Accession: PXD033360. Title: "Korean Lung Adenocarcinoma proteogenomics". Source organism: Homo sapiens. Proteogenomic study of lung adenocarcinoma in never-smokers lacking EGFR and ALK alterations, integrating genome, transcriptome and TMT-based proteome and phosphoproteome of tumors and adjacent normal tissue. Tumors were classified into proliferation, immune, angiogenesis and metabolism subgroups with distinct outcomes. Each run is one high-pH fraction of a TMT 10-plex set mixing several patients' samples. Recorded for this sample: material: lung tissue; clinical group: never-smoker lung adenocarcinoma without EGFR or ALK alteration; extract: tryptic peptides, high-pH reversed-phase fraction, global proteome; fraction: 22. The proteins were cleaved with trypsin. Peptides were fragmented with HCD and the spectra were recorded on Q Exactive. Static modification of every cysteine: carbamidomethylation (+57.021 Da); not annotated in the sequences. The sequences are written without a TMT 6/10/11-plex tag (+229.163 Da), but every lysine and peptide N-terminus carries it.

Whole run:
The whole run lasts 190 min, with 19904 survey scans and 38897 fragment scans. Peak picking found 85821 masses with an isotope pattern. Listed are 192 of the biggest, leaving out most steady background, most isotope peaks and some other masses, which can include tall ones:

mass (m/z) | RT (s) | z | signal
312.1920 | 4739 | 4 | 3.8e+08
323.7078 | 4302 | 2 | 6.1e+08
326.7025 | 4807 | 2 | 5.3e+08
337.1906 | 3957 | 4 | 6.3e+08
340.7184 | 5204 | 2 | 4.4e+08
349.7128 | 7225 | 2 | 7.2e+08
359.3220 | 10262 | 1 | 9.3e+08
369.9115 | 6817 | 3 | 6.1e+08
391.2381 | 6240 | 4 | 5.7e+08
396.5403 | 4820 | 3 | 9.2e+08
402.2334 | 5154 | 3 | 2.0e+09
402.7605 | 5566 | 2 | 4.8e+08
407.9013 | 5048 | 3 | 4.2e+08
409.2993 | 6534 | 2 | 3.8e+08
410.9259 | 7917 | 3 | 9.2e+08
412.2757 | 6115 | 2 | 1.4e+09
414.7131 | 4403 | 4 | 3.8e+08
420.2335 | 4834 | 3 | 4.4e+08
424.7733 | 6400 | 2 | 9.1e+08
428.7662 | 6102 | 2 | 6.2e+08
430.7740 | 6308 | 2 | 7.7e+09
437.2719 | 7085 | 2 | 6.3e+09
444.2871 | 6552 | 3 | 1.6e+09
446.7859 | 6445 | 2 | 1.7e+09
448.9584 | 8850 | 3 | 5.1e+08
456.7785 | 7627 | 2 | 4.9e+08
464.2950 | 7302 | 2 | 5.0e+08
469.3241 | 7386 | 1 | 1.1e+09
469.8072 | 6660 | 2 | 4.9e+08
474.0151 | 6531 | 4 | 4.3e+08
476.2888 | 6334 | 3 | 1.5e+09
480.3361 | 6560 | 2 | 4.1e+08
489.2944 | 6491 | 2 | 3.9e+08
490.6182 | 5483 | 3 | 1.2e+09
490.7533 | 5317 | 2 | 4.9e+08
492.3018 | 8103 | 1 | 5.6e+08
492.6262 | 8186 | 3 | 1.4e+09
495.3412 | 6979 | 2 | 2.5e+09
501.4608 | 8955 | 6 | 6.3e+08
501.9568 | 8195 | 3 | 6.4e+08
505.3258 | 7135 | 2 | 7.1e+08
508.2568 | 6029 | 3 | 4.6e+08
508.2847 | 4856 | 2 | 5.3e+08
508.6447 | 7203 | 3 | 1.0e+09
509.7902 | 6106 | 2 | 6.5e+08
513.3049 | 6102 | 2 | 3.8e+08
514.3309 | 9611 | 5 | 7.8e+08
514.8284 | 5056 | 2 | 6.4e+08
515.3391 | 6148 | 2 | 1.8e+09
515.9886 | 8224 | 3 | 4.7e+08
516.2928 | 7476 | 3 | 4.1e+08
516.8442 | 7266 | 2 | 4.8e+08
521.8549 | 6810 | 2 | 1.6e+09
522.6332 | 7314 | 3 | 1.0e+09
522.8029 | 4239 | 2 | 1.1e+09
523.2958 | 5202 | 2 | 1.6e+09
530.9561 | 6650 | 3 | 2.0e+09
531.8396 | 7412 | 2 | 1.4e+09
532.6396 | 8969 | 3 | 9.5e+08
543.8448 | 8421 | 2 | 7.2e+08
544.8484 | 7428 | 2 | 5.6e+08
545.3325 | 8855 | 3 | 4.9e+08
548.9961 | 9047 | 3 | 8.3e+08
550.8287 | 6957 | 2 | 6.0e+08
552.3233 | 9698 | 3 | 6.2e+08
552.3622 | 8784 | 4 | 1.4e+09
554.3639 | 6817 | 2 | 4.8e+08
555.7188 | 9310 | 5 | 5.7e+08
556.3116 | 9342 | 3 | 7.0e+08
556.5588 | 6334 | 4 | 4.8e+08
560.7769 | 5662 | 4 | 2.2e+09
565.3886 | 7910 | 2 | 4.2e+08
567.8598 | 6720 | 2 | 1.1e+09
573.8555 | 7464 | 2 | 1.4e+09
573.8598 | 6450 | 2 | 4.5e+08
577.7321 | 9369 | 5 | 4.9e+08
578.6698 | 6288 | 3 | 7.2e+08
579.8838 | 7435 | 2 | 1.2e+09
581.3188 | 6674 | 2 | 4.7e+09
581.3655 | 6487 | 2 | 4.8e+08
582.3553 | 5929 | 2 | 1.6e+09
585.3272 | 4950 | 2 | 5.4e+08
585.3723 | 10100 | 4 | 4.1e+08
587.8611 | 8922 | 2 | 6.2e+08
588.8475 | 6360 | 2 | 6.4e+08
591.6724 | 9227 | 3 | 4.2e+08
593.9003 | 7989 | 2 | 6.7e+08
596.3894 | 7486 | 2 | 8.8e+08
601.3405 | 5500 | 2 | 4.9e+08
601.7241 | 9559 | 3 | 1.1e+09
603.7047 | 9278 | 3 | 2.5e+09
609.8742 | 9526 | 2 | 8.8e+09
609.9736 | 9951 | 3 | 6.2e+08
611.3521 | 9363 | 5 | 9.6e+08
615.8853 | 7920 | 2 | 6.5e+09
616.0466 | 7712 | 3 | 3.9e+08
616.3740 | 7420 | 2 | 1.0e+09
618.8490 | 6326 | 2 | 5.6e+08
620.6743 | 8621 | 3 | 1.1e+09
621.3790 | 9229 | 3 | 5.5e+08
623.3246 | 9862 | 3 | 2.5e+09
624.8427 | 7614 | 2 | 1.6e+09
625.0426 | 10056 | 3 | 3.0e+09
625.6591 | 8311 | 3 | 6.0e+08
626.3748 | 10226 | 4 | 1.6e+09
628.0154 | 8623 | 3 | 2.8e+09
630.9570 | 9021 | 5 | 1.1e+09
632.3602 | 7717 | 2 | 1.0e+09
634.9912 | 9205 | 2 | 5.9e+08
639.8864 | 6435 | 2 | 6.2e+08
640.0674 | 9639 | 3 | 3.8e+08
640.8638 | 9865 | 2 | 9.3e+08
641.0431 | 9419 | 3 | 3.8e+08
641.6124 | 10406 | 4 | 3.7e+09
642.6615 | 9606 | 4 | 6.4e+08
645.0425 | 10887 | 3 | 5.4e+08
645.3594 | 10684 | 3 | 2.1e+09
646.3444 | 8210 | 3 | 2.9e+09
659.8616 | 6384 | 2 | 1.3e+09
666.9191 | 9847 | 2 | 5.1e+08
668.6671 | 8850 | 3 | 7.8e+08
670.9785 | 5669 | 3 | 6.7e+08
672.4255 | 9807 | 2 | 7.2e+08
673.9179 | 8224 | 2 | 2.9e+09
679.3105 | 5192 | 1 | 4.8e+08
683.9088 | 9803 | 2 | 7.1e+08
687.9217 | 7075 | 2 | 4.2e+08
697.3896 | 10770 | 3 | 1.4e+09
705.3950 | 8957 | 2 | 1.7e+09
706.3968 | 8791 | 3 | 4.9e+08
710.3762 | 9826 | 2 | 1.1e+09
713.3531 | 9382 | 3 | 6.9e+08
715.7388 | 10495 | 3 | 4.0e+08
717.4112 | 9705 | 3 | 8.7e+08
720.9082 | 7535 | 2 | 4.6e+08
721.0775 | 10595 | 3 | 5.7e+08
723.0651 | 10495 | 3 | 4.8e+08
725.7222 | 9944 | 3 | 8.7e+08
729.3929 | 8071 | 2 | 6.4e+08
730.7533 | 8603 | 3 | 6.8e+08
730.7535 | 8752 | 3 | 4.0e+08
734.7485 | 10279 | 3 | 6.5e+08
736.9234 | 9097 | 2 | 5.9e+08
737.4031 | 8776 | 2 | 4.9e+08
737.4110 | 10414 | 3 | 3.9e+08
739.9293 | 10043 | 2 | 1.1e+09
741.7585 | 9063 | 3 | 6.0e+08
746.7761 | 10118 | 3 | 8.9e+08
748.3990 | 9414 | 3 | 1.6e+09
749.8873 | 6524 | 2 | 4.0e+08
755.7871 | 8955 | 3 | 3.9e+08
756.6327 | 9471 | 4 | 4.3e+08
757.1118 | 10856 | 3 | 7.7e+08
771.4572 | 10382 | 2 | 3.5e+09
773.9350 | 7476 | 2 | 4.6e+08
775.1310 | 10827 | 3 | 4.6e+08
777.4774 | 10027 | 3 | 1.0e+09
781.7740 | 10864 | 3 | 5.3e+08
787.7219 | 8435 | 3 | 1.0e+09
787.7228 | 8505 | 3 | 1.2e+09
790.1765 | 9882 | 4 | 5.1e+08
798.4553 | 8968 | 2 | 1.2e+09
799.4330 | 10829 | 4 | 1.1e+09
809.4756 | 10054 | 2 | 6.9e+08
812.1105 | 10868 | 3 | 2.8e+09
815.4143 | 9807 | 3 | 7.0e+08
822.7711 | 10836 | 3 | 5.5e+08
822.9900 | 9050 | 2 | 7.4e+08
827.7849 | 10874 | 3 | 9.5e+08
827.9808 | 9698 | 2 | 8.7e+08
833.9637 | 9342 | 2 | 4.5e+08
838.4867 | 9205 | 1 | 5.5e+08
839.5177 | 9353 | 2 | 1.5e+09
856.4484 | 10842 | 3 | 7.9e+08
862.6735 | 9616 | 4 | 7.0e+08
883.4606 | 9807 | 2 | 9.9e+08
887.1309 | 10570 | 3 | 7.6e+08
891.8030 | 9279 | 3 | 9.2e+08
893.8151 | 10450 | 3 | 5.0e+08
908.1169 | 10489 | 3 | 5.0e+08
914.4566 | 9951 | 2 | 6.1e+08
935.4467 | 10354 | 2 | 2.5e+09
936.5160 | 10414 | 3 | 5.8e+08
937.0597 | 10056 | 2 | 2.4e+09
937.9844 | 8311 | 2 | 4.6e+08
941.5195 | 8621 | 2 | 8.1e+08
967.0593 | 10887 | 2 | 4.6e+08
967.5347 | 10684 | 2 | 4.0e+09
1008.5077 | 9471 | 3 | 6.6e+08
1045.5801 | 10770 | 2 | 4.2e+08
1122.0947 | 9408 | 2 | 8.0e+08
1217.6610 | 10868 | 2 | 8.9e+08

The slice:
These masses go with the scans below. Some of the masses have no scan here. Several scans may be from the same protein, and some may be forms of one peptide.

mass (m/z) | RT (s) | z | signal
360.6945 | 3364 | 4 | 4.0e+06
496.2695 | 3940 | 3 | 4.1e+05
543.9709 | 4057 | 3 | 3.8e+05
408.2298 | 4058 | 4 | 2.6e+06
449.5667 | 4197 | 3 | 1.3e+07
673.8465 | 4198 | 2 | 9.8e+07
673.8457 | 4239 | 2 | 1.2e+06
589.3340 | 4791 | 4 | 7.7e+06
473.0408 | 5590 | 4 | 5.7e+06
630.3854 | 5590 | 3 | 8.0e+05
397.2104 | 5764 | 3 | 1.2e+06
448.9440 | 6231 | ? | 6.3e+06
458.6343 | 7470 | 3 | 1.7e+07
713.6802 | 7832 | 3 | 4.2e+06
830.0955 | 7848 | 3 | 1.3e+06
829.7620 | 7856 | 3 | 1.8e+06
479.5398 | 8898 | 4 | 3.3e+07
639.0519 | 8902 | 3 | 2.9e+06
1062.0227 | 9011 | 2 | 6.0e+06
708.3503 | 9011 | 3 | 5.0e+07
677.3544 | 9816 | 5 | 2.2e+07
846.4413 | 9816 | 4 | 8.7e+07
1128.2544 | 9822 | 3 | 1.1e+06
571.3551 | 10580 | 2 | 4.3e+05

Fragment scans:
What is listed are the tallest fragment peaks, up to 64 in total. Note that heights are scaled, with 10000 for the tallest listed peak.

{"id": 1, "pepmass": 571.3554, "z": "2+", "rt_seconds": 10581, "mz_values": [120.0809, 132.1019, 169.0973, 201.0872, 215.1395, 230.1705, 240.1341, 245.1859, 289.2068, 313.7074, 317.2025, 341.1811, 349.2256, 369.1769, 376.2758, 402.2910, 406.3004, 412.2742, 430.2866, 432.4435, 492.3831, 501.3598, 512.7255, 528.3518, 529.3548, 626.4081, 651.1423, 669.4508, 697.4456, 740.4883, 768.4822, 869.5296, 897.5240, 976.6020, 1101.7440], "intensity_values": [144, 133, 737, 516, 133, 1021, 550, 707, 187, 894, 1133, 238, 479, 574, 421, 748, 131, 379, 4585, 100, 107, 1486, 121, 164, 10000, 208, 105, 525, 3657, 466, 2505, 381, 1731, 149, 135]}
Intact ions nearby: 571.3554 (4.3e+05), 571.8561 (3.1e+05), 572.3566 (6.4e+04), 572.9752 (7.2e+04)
Candidates, best first:
1. SLVPAAELL (99%)
From: Plectin (PLEC, Q15149)
Peaks accounted for:
* 132.1019 = y1
* 169.0973 = int(PA)
* 201.0872 = int(AE)
* 230.1705 = tag ion
* 240.1341 = int(PAA)
* 245.1859 = y2
* 289.2068 = a1
* 317.2025 = b1
* 369.1769 = int(PAAE)
* 402.2910 = a2
* 412.2742 = b2-H2O
* 430.2866 = b2
* 501.3598 = a3
* 529.3548 = b3
* 626.4081 = b4
* 669.4508 = a5
* 697.4456 = b5
* 740.4883 = a6
* 768.4822 = b6
* 869.5296 = a7
* 897.5240 = b7

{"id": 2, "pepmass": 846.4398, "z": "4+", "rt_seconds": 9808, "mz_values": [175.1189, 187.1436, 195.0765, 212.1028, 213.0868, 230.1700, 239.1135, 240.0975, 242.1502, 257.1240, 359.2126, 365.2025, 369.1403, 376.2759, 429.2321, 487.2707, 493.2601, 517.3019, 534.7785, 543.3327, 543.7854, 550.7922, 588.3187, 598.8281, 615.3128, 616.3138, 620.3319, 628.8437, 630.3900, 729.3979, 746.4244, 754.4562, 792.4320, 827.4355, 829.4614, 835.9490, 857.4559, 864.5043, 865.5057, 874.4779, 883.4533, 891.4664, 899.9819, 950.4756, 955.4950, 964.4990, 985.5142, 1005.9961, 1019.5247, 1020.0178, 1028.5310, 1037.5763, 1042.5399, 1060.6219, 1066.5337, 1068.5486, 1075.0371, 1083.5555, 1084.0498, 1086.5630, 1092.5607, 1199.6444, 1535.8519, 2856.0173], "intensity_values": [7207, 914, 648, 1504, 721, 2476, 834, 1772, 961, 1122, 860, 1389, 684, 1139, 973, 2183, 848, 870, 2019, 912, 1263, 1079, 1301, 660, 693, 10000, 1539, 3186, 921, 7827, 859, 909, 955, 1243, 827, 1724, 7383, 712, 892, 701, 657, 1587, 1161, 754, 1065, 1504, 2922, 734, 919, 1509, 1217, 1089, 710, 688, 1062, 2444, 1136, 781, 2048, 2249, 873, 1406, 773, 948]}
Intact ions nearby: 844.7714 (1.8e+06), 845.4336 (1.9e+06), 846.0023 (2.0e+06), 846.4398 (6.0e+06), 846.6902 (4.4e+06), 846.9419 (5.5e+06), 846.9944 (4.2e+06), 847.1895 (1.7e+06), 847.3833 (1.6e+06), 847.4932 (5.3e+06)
Candidates, best first:
1. EQELQQTLQQEQSVLDQLRGEAEAARR (99%)
From: Plectin (PLEC, Q15149)
Peaks accounted for:
* 175.1189 = y1
* 230.1700 = tag ion
* 242.1502 = int(LQ)
* 257.1240 = int(QQ)
* 359.2126 = b1
* 487.2707 = b2
* 588.3187 = a3
* 616.3138 = b3
* 620.3319 = y11-NH3++
* 628.8437 = y11++
* 729.3979 = b4
* 792.4320 = y14++
* 827.4355 = y15-NH3++
* 829.4614 = a5
* 835.9490 = y15++
* 857.4559 = b5
* 891.4664 = y16-NH3++
* 899.9819 = y16++
* 955.4950 = y17-H2O++
* 964.4990 = y17++
* 985.5142 = b6
* 1019.5247 = y18-H2O++
* 1020.0178 = y18-NH3++
* 1028.5310 = y18++
* 1068.5486 = b7-H2O
* 1083.5555 = y19-H2O++
* 1084.0498 = y19-NH3++
* 1086.5630 = b7
* 1092.5607 = y19++
* 1199.6444 = b8

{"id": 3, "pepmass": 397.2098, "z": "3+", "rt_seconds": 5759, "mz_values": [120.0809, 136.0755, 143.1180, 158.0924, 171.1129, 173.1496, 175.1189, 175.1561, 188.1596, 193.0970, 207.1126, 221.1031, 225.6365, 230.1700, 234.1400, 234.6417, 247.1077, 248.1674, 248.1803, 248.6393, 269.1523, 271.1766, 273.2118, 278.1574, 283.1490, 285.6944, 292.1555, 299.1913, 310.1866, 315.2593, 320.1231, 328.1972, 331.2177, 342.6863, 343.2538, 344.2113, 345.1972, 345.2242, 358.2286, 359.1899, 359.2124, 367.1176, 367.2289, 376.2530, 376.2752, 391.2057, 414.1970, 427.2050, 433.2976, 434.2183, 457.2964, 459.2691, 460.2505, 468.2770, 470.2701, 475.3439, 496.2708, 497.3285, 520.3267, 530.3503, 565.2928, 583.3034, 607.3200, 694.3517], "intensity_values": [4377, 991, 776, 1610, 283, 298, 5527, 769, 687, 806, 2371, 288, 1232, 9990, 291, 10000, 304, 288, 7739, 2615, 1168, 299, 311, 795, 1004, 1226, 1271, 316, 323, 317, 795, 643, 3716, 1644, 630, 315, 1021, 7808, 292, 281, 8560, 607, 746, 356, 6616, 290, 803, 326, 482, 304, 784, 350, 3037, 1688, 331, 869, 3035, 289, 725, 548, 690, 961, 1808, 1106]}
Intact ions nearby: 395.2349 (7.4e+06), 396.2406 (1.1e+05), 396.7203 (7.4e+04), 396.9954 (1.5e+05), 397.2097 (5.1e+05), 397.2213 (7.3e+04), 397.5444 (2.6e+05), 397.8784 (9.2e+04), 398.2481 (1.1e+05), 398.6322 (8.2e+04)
Candidates, best first:
1. EHSFDGLR (99%)
From: Plectin (PLEC, Q15149)
Peaks accounted for:
* 120.0809 = immonium F
* 143.1180 = int(GL-CO)
* 158.0924 = y1-NH3
* 171.1129 = int(GL)
* 175.1189 = y1
* 230.1700 = tag ion
* 248.6393 = b2++
* 271.1766 = y2-NH3
* 283.1490 = b3-H2O++
* 292.1555 = b3++
* 320.1231 = int(FDG)
* 328.1972 = y3-NH3
* 331.2177 = a1
* 345.2242 = y3
* 359.2124 = b1
* 391.2057 = parent-H2O+++
* 414.1970 = b5-H2O++
* 460.2505 = y4
* 468.2770 = a2
* 496.2708 = b2
* 565.2928 = b3-H2O
* 583.3034 = b3
* 607.3200 = y5
* 694.3517 = y6

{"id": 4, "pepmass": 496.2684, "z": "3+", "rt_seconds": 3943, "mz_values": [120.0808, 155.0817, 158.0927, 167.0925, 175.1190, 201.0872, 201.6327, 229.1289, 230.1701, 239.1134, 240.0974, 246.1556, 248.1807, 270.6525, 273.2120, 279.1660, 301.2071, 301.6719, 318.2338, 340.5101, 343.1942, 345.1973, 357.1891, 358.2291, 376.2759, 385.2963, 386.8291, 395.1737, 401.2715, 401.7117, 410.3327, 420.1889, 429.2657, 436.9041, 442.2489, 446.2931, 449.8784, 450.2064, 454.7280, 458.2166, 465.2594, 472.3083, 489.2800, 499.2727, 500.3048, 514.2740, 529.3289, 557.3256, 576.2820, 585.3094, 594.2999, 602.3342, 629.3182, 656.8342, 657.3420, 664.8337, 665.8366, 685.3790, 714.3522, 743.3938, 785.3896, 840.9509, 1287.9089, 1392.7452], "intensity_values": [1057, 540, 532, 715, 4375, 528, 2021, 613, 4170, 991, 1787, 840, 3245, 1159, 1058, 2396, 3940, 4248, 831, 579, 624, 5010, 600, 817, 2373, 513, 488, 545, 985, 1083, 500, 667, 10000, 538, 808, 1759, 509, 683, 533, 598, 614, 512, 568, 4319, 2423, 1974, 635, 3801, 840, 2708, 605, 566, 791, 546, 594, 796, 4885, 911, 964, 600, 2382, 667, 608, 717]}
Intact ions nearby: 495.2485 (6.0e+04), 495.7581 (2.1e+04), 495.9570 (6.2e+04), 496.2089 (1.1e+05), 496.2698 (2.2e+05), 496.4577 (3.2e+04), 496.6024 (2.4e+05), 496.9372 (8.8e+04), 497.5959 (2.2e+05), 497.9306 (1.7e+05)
Candidates, best first:
1. AQQQAEAERAR (99%)
From: Plectin (PLEC, Q15149)
Peaks accounted for:
* 158.0927 = y1-NH3
* 175.1190 = y1
* 201.0872 = int(AE)
* 201.6327 = y3++
* 229.1289 = y2-NH3
* 230.1701 = tag ion
* 246.1556 = y2
* 273.2120 = a1
* 301.2071 = b1
* 301.6719 = y5++
* 357.1891 = y6-H2O++
* 401.2715 = a2
* 401.7117 = y7++
* 429.2657 = b2
* 514.2740 = y4-NH3
* 529.3289 = a3
* 557.3256 = b3
* 585.3094 = y5-NH3
* 602.3342 = y5
* 685.3790 = b4
* 714.3522 = y6-NH3
* 785.3896 = y7-NH3

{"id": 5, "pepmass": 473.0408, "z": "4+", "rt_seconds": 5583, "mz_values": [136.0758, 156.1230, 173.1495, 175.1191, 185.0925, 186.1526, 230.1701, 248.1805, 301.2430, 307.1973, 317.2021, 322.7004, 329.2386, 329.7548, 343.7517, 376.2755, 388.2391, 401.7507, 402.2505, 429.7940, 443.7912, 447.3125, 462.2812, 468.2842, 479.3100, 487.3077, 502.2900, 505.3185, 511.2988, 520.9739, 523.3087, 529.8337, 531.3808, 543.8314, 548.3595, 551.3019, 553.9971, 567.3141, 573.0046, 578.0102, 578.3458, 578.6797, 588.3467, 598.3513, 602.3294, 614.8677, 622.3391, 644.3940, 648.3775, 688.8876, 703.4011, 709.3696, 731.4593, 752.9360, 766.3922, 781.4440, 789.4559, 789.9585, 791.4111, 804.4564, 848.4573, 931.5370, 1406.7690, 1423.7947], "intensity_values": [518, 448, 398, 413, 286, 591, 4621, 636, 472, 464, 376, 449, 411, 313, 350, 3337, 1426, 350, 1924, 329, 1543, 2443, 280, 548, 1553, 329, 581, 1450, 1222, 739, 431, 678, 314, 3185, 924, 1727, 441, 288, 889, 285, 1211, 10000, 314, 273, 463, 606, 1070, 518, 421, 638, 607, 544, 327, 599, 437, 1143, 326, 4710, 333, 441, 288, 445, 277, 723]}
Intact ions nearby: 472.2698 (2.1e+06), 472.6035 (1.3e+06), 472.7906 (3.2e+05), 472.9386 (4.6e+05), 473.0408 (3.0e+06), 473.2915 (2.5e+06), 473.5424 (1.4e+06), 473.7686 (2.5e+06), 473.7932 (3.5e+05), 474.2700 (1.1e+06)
Candidates, best first:
1. VKAEAEAAREK (99%)
From: Plectin (PLEC, Q15149)
Peaks accounted for:
* 230.1701 = tag ion
* 301.2430 = a1
* 322.7004 = y3-NH3++
* 329.2386 = b1
* 343.7517 = b2++
* 376.2755 = y1
* 402.2505 = y5++
* 443.7912 = b4++
* 462.2812 = b9+++
* 479.3100 = b5++
* 487.3077 = y2-H2O
* 502.2900 = y7++
* 505.3185 = y2
* 520.9739 = y10+++
* 543.8314 = b6++
* 602.3294 = y9++
* 614.8677 = b8++
* 644.3940 = y3-NH3

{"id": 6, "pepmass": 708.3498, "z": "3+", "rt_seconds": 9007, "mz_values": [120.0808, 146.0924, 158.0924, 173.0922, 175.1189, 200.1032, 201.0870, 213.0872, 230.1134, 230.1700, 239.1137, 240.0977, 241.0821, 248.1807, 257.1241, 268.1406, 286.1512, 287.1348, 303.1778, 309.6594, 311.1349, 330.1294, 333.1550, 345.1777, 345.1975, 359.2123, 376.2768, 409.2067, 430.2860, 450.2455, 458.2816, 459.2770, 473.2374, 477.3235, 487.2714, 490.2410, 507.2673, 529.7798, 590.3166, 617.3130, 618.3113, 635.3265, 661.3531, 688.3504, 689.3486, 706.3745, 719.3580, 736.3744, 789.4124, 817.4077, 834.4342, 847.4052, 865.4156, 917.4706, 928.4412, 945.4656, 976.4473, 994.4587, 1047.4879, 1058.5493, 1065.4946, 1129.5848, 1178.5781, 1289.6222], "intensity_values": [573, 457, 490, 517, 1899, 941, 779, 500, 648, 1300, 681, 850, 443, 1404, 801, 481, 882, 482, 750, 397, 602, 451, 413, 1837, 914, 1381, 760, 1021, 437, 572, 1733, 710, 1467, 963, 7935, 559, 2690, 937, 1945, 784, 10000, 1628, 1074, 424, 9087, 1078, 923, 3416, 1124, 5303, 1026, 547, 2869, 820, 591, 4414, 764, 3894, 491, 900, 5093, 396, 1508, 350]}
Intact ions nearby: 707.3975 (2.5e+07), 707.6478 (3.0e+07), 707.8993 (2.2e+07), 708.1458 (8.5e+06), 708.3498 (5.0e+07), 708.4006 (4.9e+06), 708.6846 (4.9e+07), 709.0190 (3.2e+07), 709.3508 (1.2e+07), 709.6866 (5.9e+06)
Candidates, best first:
1. EQMAQQLAEETQGFQR (99%)
From: Plectin (PLEC, Q15149)
Peaks accounted for:
* 120.0808 = immonium F
* 158.0924 = y1-NH3
* 173.0922 = int(AE-CO)
* 175.1189 = y1
* 200.1032 = int(AQ)
* 201.0870 = int(AE)
* 230.1134 = int(TQ)
* 230.1700 = tag ion
* 257.1241 = int(QQ)
* 286.1512 = y2-NH3
* 287.1348 = int(TQG)
* 303.1778 = y2
* 330.1294 = int(AEE)
* 333.1550 = int(QGF)
* 359.2123 = b1
* 450.2455 = y3
* 459.2770 = a2
* 487.2714 = b2
* 490.2410 = y4-NH3
* 507.2673 = y4
* 590.3166 = a3
* 618.3113 = b3
* 635.3265 = y5
* 661.3531 = a4
* 689.3486 = b4
* 736.3744 = y6
* 789.4124 = a5
* 817.4077 = b5
* 847.4052 = y7-H2O
* 865.4156 = y7
* 917.4706 = a6
* 928.4412 = b6-NH3
* 945.4656 = b6
* 976.4473 = y8-H2O
* 994.4587 = y8
* 1047.4879 = y9-H2O
* 1058.5493 = b7
* 1065.4946 = y9
* 1129.5848 = b8
* 1178.5781 = y10
* 1289.6222 = y11-NH3

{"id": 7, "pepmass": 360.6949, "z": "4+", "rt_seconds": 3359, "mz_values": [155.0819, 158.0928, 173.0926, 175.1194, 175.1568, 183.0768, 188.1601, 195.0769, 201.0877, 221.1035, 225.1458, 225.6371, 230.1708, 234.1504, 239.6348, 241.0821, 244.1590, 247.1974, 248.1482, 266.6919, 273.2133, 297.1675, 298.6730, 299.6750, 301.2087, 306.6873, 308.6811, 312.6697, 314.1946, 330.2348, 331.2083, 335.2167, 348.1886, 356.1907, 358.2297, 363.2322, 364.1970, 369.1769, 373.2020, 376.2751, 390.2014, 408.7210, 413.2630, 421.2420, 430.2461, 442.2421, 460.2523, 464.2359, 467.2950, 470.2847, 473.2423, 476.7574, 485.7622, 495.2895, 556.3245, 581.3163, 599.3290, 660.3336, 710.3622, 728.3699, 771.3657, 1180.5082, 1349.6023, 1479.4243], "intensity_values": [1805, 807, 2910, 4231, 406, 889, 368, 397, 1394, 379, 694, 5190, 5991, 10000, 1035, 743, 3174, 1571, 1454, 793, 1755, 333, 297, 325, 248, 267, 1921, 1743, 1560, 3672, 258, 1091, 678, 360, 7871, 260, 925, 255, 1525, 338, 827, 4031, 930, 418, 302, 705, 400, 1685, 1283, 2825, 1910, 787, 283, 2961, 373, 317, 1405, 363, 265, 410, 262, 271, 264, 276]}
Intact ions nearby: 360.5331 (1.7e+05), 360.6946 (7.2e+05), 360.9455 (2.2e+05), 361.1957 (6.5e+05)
Candidates, best first:
1. QHEAEEGVRR (99%)
From: Plectin (PLEC, Q15149)
Peaks accounted for:
* 158.0928 = y1-NH3
* 173.0926 = int(EA-CO)
* 175.1194 = y1
* 183.0768 = int(EA-H2O)
* 201.0877 = int(EA)
* 230.1708 = tag ion
* 239.6348 = b2-NH3++
* 244.1590 = y4++
* 248.1482 = b2++
* 299.6750 = y5-H2O++
* 308.6811 = y5++
* 312.6697 = b3++
* 314.1946 = y2-NH3
* 330.2348 = a1
* 348.1886 = b4++
* 356.1907 = parent-H2O++++
* 358.2297 = b1
* 364.1970 = y6-H2O++
* 373.2020 = y6++
* 408.7210 = y7++
* 413.2630 = y3-NH3
* 442.2421 = int(EGVR)
* 464.2359 = y8-H2O++
* 467.2950 = a2
* 470.2847 = y4-NH3
* 473.2423 = y8++
* 495.2895 = b2
* 599.3290 = y5-NH3
* 728.3699 = y6-NH3

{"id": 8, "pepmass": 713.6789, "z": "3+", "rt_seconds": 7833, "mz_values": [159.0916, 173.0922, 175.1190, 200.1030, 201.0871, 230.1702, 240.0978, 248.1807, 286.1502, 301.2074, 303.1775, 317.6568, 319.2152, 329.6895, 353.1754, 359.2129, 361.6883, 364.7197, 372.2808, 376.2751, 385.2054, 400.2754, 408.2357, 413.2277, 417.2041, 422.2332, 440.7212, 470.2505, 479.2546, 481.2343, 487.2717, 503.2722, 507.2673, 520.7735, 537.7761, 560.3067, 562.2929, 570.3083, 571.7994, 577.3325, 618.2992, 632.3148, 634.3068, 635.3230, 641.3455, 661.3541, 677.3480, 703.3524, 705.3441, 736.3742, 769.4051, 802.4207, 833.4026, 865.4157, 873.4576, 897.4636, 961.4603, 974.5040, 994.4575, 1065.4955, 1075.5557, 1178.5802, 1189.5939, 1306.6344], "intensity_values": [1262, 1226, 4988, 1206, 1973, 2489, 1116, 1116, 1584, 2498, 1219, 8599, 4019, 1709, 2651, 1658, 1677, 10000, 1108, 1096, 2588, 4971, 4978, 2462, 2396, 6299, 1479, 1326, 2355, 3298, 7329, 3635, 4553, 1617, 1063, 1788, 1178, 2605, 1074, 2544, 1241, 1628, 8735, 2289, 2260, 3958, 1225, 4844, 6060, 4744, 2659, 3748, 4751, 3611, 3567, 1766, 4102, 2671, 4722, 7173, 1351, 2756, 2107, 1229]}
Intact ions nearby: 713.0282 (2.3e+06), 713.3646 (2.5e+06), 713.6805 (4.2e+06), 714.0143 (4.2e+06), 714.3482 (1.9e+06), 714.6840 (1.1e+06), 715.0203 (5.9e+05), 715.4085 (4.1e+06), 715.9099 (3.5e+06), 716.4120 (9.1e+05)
Against scan 6, the neutral mass is about 15.99 Da heavier. Shared peaks include scan 6's y2, y4, y5, y6, y7, y8, y9 and y10. Moved by the same mass: that scan's b3 to 634.3068, b4 to 705.3441, b5 to 833.4026, b6 to 961.4603.
Candidates, best first:
1. EQM(ox)AQQLAEETQGFQR (90%)
From: Plectin (PLEC, Q15149)
Peaks accounted for:
* 175.1190 = y1
* 230.1702 = tag ion
* 286.1502 = y2-NH3
* 303.1775 = y2
* 359.2129 = b1
* 487.2717 = b2
* 507.2673 = y4
* 570.3083 = b3-CH4SO
* 618.2992 = y5-NH3
* 634.3068 = b3
* 635.3230 = y5
* 641.3455 = b4-CH4SO
* 677.3480 = a4
* 705.3441 = b4
* 736.3742 = y6
* 769.4051 = b5-CH4SO
* 833.4026 = b5
* 865.4157 = y7
* 897.4636 = b6-CH4SO
* 961.4603 = b6
* 994.4575 = y8
* 1065.4955 = y9
* 1178.5802 = y10
* 1306.6344 = y11

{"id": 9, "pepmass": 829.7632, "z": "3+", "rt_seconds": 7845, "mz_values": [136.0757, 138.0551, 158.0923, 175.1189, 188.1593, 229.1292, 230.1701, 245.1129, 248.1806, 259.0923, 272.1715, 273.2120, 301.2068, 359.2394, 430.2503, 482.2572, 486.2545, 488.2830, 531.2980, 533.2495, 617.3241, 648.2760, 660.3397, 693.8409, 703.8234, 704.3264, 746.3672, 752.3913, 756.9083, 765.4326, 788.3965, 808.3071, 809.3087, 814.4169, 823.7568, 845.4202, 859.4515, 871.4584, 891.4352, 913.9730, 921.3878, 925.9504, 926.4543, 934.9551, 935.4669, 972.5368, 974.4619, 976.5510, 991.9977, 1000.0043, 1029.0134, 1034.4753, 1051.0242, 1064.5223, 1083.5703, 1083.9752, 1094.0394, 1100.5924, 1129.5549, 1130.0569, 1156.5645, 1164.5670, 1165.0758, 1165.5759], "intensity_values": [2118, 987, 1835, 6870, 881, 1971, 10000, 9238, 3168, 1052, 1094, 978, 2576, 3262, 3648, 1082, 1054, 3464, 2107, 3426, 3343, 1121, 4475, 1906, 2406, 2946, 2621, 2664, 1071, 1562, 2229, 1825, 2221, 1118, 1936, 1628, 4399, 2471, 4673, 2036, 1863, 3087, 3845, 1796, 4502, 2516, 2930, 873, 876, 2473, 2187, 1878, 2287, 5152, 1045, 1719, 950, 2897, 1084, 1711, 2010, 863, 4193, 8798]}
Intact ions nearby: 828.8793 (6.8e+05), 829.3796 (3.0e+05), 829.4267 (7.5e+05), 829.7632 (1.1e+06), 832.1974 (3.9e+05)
Candidates, best first:
1. AETEQGEQQRQLLEEELAR via the M+1 peak (99%)
From: Plectin (PLEC, Q15149)
Peaks accounted for:
* 158.0923 = y1-NH3
* 175.1189 = y1
* 229.1292 = y2-NH3
* 230.1701 = tag ion
* 259.0923 = int(EE)
* 273.2120 = a1
* 301.2068 = b1
* 359.2394 = y3
* 430.2503 = b2
* 488.2830 = y4
* 531.2980 = b3
* 617.3241 = y5
* 660.3397 = b4
* 693.8409 = b10++
* 746.3672 = y6
* 756.9083 = y12++
* 788.3965 = b5
* 814.4169 = b12++
* 823.7568 = parent-NH3+++
* 845.4202 = b6
* 859.4515 = y7
* 913.9730 = y15++
* 972.5368 = y8
* 974.4619 = b7
* 1000.0043 = b15++
* 1029.0134 = y17++
* 1064.5223 = b16++
* 1083.5703 = y9-NH3
* 1100.5924 = y9

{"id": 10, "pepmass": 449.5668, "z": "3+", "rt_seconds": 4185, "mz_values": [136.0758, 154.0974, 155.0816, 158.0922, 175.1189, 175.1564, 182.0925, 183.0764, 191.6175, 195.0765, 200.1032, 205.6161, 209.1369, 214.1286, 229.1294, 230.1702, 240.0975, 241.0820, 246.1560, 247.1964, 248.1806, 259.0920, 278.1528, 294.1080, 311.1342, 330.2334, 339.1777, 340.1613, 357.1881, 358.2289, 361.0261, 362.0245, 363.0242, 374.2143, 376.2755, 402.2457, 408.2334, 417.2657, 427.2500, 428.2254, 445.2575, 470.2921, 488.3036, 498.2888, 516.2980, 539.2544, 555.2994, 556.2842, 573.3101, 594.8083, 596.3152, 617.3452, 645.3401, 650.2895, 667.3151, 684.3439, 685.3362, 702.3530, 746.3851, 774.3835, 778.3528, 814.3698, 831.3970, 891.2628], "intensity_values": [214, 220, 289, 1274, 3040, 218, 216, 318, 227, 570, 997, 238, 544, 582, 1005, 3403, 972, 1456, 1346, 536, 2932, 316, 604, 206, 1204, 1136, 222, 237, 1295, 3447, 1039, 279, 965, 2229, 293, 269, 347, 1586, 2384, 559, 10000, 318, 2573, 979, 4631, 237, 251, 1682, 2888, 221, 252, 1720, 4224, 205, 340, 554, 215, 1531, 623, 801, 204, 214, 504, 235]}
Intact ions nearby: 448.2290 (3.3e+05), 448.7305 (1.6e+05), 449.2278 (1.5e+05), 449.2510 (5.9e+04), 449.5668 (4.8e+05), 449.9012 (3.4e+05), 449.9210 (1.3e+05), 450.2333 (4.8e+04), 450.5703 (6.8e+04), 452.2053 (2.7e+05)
Candidates, best first:
1. QSAEEQAQAR (99%)
From: Plectin (PLEC, Q15149)
Peaks accounted for:
* 158.0922 = y1-NH3
* 175.1189 = y1
* 200.1032 = int(QA)
* 229.1294 = y2-NH3
* 230.1702 = tag ion
* 241.0820 = int(EE-H2O)
* 246.1560 = y2
* 259.0920 = int(EE)
* 330.2334 = a1
* 357.1881 = y3-NH3
* 358.2289 = b1
* 374.2143 = y3
* 417.2657 = a2
* 427.2500 = b2-H2O
* 428.2254 = y4-NH3
* 445.2575 = b2
* 488.3036 = a3
* 498.2888 = b3-H2O
* 516.2980 = b3
* 556.2842 = y5-NH3
* 573.3101 = y5
* 617.3452 = a4
* 645.3401 = b4
* 684.3439 = y6-H2O
* 702.3530 = y6
* 746.3851 = a5
* 774.3835 = b5
* 814.3698 = y7-NH3
* 831.3970 = y7

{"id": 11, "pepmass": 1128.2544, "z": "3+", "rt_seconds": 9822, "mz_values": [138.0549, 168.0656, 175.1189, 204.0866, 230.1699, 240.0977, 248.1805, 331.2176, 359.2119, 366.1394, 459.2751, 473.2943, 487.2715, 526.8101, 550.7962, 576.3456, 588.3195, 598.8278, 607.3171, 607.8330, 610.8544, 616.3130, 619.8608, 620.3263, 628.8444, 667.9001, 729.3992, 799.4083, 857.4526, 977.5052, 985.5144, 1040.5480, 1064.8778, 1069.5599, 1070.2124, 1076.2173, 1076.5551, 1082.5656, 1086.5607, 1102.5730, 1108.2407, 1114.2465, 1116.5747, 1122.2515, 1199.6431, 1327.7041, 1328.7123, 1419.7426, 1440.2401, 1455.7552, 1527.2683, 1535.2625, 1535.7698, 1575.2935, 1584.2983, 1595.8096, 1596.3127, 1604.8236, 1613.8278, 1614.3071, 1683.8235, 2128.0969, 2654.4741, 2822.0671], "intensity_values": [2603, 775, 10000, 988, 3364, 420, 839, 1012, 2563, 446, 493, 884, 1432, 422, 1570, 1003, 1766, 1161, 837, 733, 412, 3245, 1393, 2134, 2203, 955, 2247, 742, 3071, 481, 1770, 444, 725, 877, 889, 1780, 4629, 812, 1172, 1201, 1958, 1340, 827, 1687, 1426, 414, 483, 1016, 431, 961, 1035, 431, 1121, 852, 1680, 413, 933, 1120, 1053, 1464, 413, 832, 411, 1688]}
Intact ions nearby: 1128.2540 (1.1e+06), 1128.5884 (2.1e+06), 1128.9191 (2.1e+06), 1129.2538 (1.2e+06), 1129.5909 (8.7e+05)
Same neutral mass as scan 2, at another charge and at about the same time. Shared peaks include that scan's b3, b4, b5, b6, b7, b8, y1 and y11++.
Candidates, best first:
1. EQELQQTLQQEQSVLDQLRGEAEAARR (99%)
From: Plectin (PLEC, Q15149)
Peaks accounted for:
* 175.1189 = y1
* 230.1699 = tag ion
* 331.2176 = y2
* 359.2119 = b1
* 459.2751 = a2
* 473.2943 = y4
* 487.2715 = b2
* 588.3195 = a3
* 616.3130 = b3
* 620.3263 = y11-NH3++
* 628.8444 = y11++
* 729.3992 = b4
* 857.4526 = b5
* 985.5144 = b6
* 1086.5607 = b7
* 1122.2515 = parent-H2O+++
* 1199.6431 = b8
* 1327.7041 = b9
* 1328.7123 = b9 iso1
* 1440.2401 = y25-NH3++
* 1455.7552 = b10
* 1595.8096 = b26-H2O++
* 1596.3127 = b26-NH3++
* 1604.8236 = b26++

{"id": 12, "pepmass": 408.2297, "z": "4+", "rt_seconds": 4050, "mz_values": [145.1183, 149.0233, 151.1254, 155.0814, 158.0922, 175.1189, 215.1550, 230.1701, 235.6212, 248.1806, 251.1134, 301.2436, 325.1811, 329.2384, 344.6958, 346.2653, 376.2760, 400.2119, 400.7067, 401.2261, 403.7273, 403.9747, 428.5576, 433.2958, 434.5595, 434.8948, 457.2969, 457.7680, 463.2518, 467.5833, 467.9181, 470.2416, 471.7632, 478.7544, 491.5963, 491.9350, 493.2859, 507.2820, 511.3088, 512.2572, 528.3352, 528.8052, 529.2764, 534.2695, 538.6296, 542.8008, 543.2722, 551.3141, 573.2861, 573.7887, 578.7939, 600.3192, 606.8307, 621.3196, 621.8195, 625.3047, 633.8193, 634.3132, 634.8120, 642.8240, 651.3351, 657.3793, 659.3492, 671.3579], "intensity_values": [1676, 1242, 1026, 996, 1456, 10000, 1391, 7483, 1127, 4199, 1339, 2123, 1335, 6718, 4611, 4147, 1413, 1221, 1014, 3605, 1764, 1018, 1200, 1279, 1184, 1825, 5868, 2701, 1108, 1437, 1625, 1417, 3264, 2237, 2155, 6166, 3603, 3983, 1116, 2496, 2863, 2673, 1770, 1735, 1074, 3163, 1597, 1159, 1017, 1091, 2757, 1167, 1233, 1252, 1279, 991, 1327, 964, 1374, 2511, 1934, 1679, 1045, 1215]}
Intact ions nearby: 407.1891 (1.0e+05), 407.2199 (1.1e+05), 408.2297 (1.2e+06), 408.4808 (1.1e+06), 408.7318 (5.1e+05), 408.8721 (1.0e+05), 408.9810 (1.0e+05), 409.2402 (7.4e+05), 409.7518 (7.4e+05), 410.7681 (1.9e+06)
Candidates, best first:
1. VQAEREAAQSRR (99%)
From: Plectin (PLEC, Q15149)
Peaks accounted for:
* 158.0922 = y1-NH3
* 175.1189 = y1
* 230.1701 = tag ion
* 301.2436 = a1
* 325.1811 = y8+++
* 329.2384 = b1
* 344.6958 = y6++
* 400.2119 = y7-H2O++
* 400.7067 = y7-NH3++
* 401.2261 = y3-NH3
* 403.7273 = parent-H2O++++
* 403.9747 = parent-NH3++++
* 434.5595 = y11+++
* 434.8948 = y11+++ iso1
* 457.2969 = b2
* 463.2518 = b6-NH3++
* 471.7632 = b6++
* 478.7544 = y8-NH3++
* 507.2820 = b7++
* 511.3088 = b3-NH3
* 528.3352 = b3
* 542.8008 = b8++
* 543.2722 = y9-NH3++
* 578.7939 = y10-NH3++
* 600.3192 = y5-NH3
* 606.8307 = b9++
* 642.8240 = y11-NH3++
* 651.3351 = y11++
* 657.3793 = b4
* 671.3579 = y6-NH3

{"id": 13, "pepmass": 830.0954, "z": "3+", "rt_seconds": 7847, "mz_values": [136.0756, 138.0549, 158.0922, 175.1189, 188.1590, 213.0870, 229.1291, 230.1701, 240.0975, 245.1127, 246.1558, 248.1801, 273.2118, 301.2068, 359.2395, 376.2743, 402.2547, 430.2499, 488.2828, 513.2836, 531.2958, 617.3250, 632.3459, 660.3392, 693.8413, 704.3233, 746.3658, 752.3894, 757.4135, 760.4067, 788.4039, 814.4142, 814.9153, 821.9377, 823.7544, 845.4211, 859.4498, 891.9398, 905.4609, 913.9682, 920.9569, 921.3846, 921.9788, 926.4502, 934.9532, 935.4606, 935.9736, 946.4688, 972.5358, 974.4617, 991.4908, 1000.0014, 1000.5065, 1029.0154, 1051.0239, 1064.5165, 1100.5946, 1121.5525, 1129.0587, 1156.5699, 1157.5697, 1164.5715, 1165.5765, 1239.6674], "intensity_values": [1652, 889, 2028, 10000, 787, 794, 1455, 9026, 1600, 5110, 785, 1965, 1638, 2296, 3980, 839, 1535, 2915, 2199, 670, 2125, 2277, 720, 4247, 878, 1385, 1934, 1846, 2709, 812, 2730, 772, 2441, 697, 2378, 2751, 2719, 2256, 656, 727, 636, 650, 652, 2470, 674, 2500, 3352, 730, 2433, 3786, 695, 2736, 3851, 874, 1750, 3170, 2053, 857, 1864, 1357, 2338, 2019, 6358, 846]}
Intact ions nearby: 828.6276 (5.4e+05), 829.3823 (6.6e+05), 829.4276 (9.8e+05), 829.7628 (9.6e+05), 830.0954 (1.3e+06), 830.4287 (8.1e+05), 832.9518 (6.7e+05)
Candidates, best first:
1. AETEQGEQQRQLLEEELAR via the M+2 peak (99%)
From: Plectin (PLEC, Q15149)
Peaks accounted for:
* 158.0922 = y1-NH3
* 175.1189 = y1
* 229.1291 = y2-NH3
* 230.1701 = tag ion
* 246.1558 = y2
* 273.2118 = a1
* 301.2068 = b1
* 359.2395 = y3
* 402.2547 = a2
* 430.2499 = b2
* 488.2828 = y4
* 513.2836 = b3-H2O
* 531.2958 = b3
* 617.3250 = y5
* 632.3459 = a4
* 660.3392 = b4
* 693.8413 = b10++
* 746.3658 = y6
* 760.4067 = a5
* 788.4039 = b5
* 814.4142 = b12++
* 814.9153 = b12++ iso1
* 823.7544 = parent-NH3+++
* 845.4211 = b6
* 859.4498 = y7
* 905.4609 = y15-NH3++
* 913.9682 = y15++
* 946.4688 = a7
* 972.5358 = y8
* 974.4617 = b7
* 991.4908 = b15-NH3++
* 1000.0014 = b15++
* 1000.5065 = b15++ iso1
* 1029.0154 = y17++
* 1064.5165 = b16++
* 1100.5946 = y9
* 1156.5699 = b18++
* 1239.6674 = y10-NH3

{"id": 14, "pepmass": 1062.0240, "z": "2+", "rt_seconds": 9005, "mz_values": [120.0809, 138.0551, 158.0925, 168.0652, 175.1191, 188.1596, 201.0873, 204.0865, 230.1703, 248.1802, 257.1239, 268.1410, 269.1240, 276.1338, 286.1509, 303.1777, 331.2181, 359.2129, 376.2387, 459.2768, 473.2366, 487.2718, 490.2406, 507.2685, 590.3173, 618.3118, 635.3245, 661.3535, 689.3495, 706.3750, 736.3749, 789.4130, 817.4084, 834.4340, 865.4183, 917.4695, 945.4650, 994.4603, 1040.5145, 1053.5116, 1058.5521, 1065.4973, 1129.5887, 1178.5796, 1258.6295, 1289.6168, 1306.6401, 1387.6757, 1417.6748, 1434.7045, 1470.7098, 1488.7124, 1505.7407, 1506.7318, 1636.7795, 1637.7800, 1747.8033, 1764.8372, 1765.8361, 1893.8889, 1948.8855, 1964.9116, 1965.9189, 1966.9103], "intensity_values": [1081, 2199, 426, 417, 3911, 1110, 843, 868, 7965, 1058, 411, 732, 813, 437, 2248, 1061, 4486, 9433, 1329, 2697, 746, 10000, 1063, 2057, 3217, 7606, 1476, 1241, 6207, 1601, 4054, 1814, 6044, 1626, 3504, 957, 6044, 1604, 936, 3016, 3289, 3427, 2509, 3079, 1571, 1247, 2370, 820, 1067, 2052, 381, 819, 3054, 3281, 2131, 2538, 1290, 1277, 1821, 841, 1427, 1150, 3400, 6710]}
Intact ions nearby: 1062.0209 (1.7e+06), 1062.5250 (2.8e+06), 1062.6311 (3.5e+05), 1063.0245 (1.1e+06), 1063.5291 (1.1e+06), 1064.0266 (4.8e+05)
The same neutral mass as scan 6, at another charge and at about the same time. Shared peaks include scan 6's y2, y4, y5, y6, y7, y8, y9 and y10.
Candidates, best first:
1. EQMAQQLAEETQGFQR (99%)
From: Plectin (PLEC, Q15149)
Peaks accounted for:
* 120.0809 = immonium F
* 158.0925 = y1-NH3
* 175.1191 = y1
* 201.0873 = int(AE)
* 230.1703 = tag ion
* 257.1239 = int(QQ)
* 276.1338 = int(FQ)
* 286.1509 = y2-NH3
* 303.1777 = y2
* 331.2181 = a1
* 359.2129 = b1
* 459.2768 = a2
* 487.2718 = b2
* 490.2406 = y4-NH3
* 507.2685 = y4
* 590.3173 = a3
* 618.3118 = b3
* 635.3245 = y5
* 661.3535 = a4
* 689.3495 = b4
* 736.3749 = y6
* 789.4130 = a5
* 817.4084 = b5
* 865.4183 = y7
* 917.4695 = a6
* 945.4650 = b6
* 994.4603 = y8
* 1053.5116 = parent-NH3++
* 1058.5521 = b7
* 1065.4973 = y9
* 1129.5887 = b8
* 1178.5796 = y10
* 1258.6295 = b9
* 1289.6168 = y11-NH3
* 1306.6401 = y11
* 1387.6757 = b10
* 1417.6748 = y12-NH3
* 1434.7045 = y12
* 1470.7098 = b11-H2O
* 1488.7124 = b11
* 1505.7407 = y13
* 1506.7318 = y13 iso1
* 1636.7795 = y14
* 1637.7800 = y14 iso1
* 1747.8033 = y15-NH3
* 1764.8372 = y15
* 1765.8361 = y15 iso1

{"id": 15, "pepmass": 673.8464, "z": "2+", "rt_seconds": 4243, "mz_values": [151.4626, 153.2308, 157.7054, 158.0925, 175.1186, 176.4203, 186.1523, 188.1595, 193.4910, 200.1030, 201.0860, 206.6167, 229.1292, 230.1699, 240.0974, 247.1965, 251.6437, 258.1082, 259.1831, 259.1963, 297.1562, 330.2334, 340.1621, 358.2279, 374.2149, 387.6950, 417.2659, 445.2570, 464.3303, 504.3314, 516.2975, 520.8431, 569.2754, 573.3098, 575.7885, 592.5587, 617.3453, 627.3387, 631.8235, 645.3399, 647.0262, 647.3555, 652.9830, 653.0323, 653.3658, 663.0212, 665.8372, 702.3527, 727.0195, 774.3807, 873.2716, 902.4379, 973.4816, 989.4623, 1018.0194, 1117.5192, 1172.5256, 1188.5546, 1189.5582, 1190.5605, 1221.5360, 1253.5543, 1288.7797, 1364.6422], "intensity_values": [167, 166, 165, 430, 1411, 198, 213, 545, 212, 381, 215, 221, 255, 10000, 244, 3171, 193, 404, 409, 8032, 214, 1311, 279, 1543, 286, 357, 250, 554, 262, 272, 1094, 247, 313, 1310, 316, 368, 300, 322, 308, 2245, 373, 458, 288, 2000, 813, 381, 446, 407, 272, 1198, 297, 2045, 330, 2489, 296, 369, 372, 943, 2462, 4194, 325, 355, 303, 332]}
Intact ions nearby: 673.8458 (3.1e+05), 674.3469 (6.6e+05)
Same neutral mass as scan 10, at another charge. The peaks in common include scan 10's b2, b3, b4, b5, y1, y3, y5 and y6.
Candidates, best first:
1. QSAEEQAQAR (99%)
From: Plectin (PLEC, Q15149)
Peaks accounted for:
* 158.0925 = y1-NH3
* 175.1186 = y1
* 229.1292 = y2-NH3
* 230.1699 = tag ion
* 330.2334 = a1
* 358.2279 = b1
* 374.2149 = y3
* 417.2659 = a2
* 445.2570 = b2
* 516.2975 = b3
* 573.3098 = y5
* 617.3453 = a4
* 645.3399 = b4
* 702.3527 = y6
* 774.3807 = b5
* 902.4379 = b6
* 973.4816 = b7
* 989.4623 = y9

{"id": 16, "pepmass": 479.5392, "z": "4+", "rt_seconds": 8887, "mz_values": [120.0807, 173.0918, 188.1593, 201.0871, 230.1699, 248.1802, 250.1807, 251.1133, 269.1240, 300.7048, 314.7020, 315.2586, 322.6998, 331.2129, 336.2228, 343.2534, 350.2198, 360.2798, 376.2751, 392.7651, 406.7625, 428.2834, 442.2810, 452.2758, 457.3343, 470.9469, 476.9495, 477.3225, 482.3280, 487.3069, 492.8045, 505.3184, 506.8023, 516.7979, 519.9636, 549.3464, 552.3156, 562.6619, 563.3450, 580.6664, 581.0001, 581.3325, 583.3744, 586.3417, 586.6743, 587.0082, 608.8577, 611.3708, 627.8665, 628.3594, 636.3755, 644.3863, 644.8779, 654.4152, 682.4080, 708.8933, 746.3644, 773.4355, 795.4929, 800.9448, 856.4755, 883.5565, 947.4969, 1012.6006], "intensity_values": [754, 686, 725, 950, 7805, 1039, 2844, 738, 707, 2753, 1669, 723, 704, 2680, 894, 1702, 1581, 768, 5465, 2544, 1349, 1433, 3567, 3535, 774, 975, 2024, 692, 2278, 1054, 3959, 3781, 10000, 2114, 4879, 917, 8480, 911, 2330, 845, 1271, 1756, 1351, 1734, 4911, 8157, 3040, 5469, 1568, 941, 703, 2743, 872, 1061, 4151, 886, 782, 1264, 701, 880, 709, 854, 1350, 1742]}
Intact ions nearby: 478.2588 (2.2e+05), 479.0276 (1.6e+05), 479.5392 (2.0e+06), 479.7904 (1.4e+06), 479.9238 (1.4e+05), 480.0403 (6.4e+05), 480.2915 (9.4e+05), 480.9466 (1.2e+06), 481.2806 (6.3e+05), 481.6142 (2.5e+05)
Candidates, best first:
1. LREAIAELEREK (99%)
From: Plectin (PLEC, Q15149)
Peaks accounted for:
* 173.0918 = int(EA-CO)
* 201.0871 = int(EA)
* 230.1699 = tag ion
* 250.1807 = b2++
* 314.7020 = b3++
* 315.2586 = a1
* 322.6998 = y3-NH3++
* 331.2129 = y3++
* 343.2534 = b1
* 350.2198 = b4++
* 376.2751 = y1
* 406.7625 = b5++
* 442.2810 = b6++
* 452.2758 = y5++
* 470.9469 = b10+++
* 482.3280 = b2-NH3
* 487.3069 = y2-H2O
* 505.3184 = y2
* 506.8023 = b7++
* 516.7979 = y6++
* 552.3156 = y7++
* 563.3450 = b8++
* 608.8577 = y8++
* 611.3708 = b3-NH3
* 627.8665 = b9++
* 682.4080 = b4-NH3
* 708.8933 = y10++
* 773.4355 = y4-NH3
* 795.4929 = b5-NH3
* 883.5565 = b6
* 1012.6006 = b7

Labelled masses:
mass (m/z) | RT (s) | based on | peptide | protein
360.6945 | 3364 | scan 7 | QHEAEEGVRR | PLEC
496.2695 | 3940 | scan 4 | AQQQAEAERAR | PLEC
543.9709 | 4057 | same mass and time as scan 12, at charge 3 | VQAEREAAQSRR | PLEC
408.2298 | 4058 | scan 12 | VQAEREAAQSRR | PLEC
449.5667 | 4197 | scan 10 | QSAEEQAQAR | PLEC
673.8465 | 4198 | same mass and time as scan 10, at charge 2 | QSAEEQAQAR | PLEC
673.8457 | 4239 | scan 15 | QSAEEQAQAR | PLEC
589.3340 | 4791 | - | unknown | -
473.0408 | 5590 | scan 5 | VKAEAEAAREK | PLEC
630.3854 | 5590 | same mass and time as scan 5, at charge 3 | VKAEAEAAREK | PLEC
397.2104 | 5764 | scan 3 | EHSFDGLR | PLEC
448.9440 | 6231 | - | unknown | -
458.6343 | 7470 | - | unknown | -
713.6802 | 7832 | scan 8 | EQM(ox)AQQLAEETQGFQR | PLEC
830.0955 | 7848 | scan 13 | AETEQGEQQRQLLEEELAR via the M+2 peak | PLEC
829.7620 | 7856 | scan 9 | AETEQGEQQRQLLEEELAR via the M+1 peak | PLEC
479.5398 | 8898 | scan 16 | LREAIAELEREK | PLEC
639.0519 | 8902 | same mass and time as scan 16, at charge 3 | LREAIAELEREK | PLEC
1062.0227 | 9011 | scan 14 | EQMAQQLAEETQGFQR | PLEC
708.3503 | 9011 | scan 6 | EQMAQQLAEETQGFQR | PLEC
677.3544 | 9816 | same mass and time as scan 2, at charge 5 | EQELQQTLQQEQSVLDQLRGEAEAARR | PLEC
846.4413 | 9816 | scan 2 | EQELQQTLQQEQSVLDQLRGEAEAARR | PLEC
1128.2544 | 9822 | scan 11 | EQELQQTLQQEQSVLDQLRGEAEAARR | PLEC
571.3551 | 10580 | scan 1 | SLVPAAELL | PLEC

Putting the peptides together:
- Scans 1, 2, 3, 4, 5, 6, 7, 8, 9, 10, 11, 12, 13, 14, 15 and 16: 11 peptides of Plectin (PLEC, Q15149). These scans cover residues 1658-1668, 1751-1761, 1857-1875, 2199-2225, 2235-2246, 2256-2265, 2488-2503, 2585-2596, 2696-2705, 2780-2787 and 3116-3124 of its 4684 residues.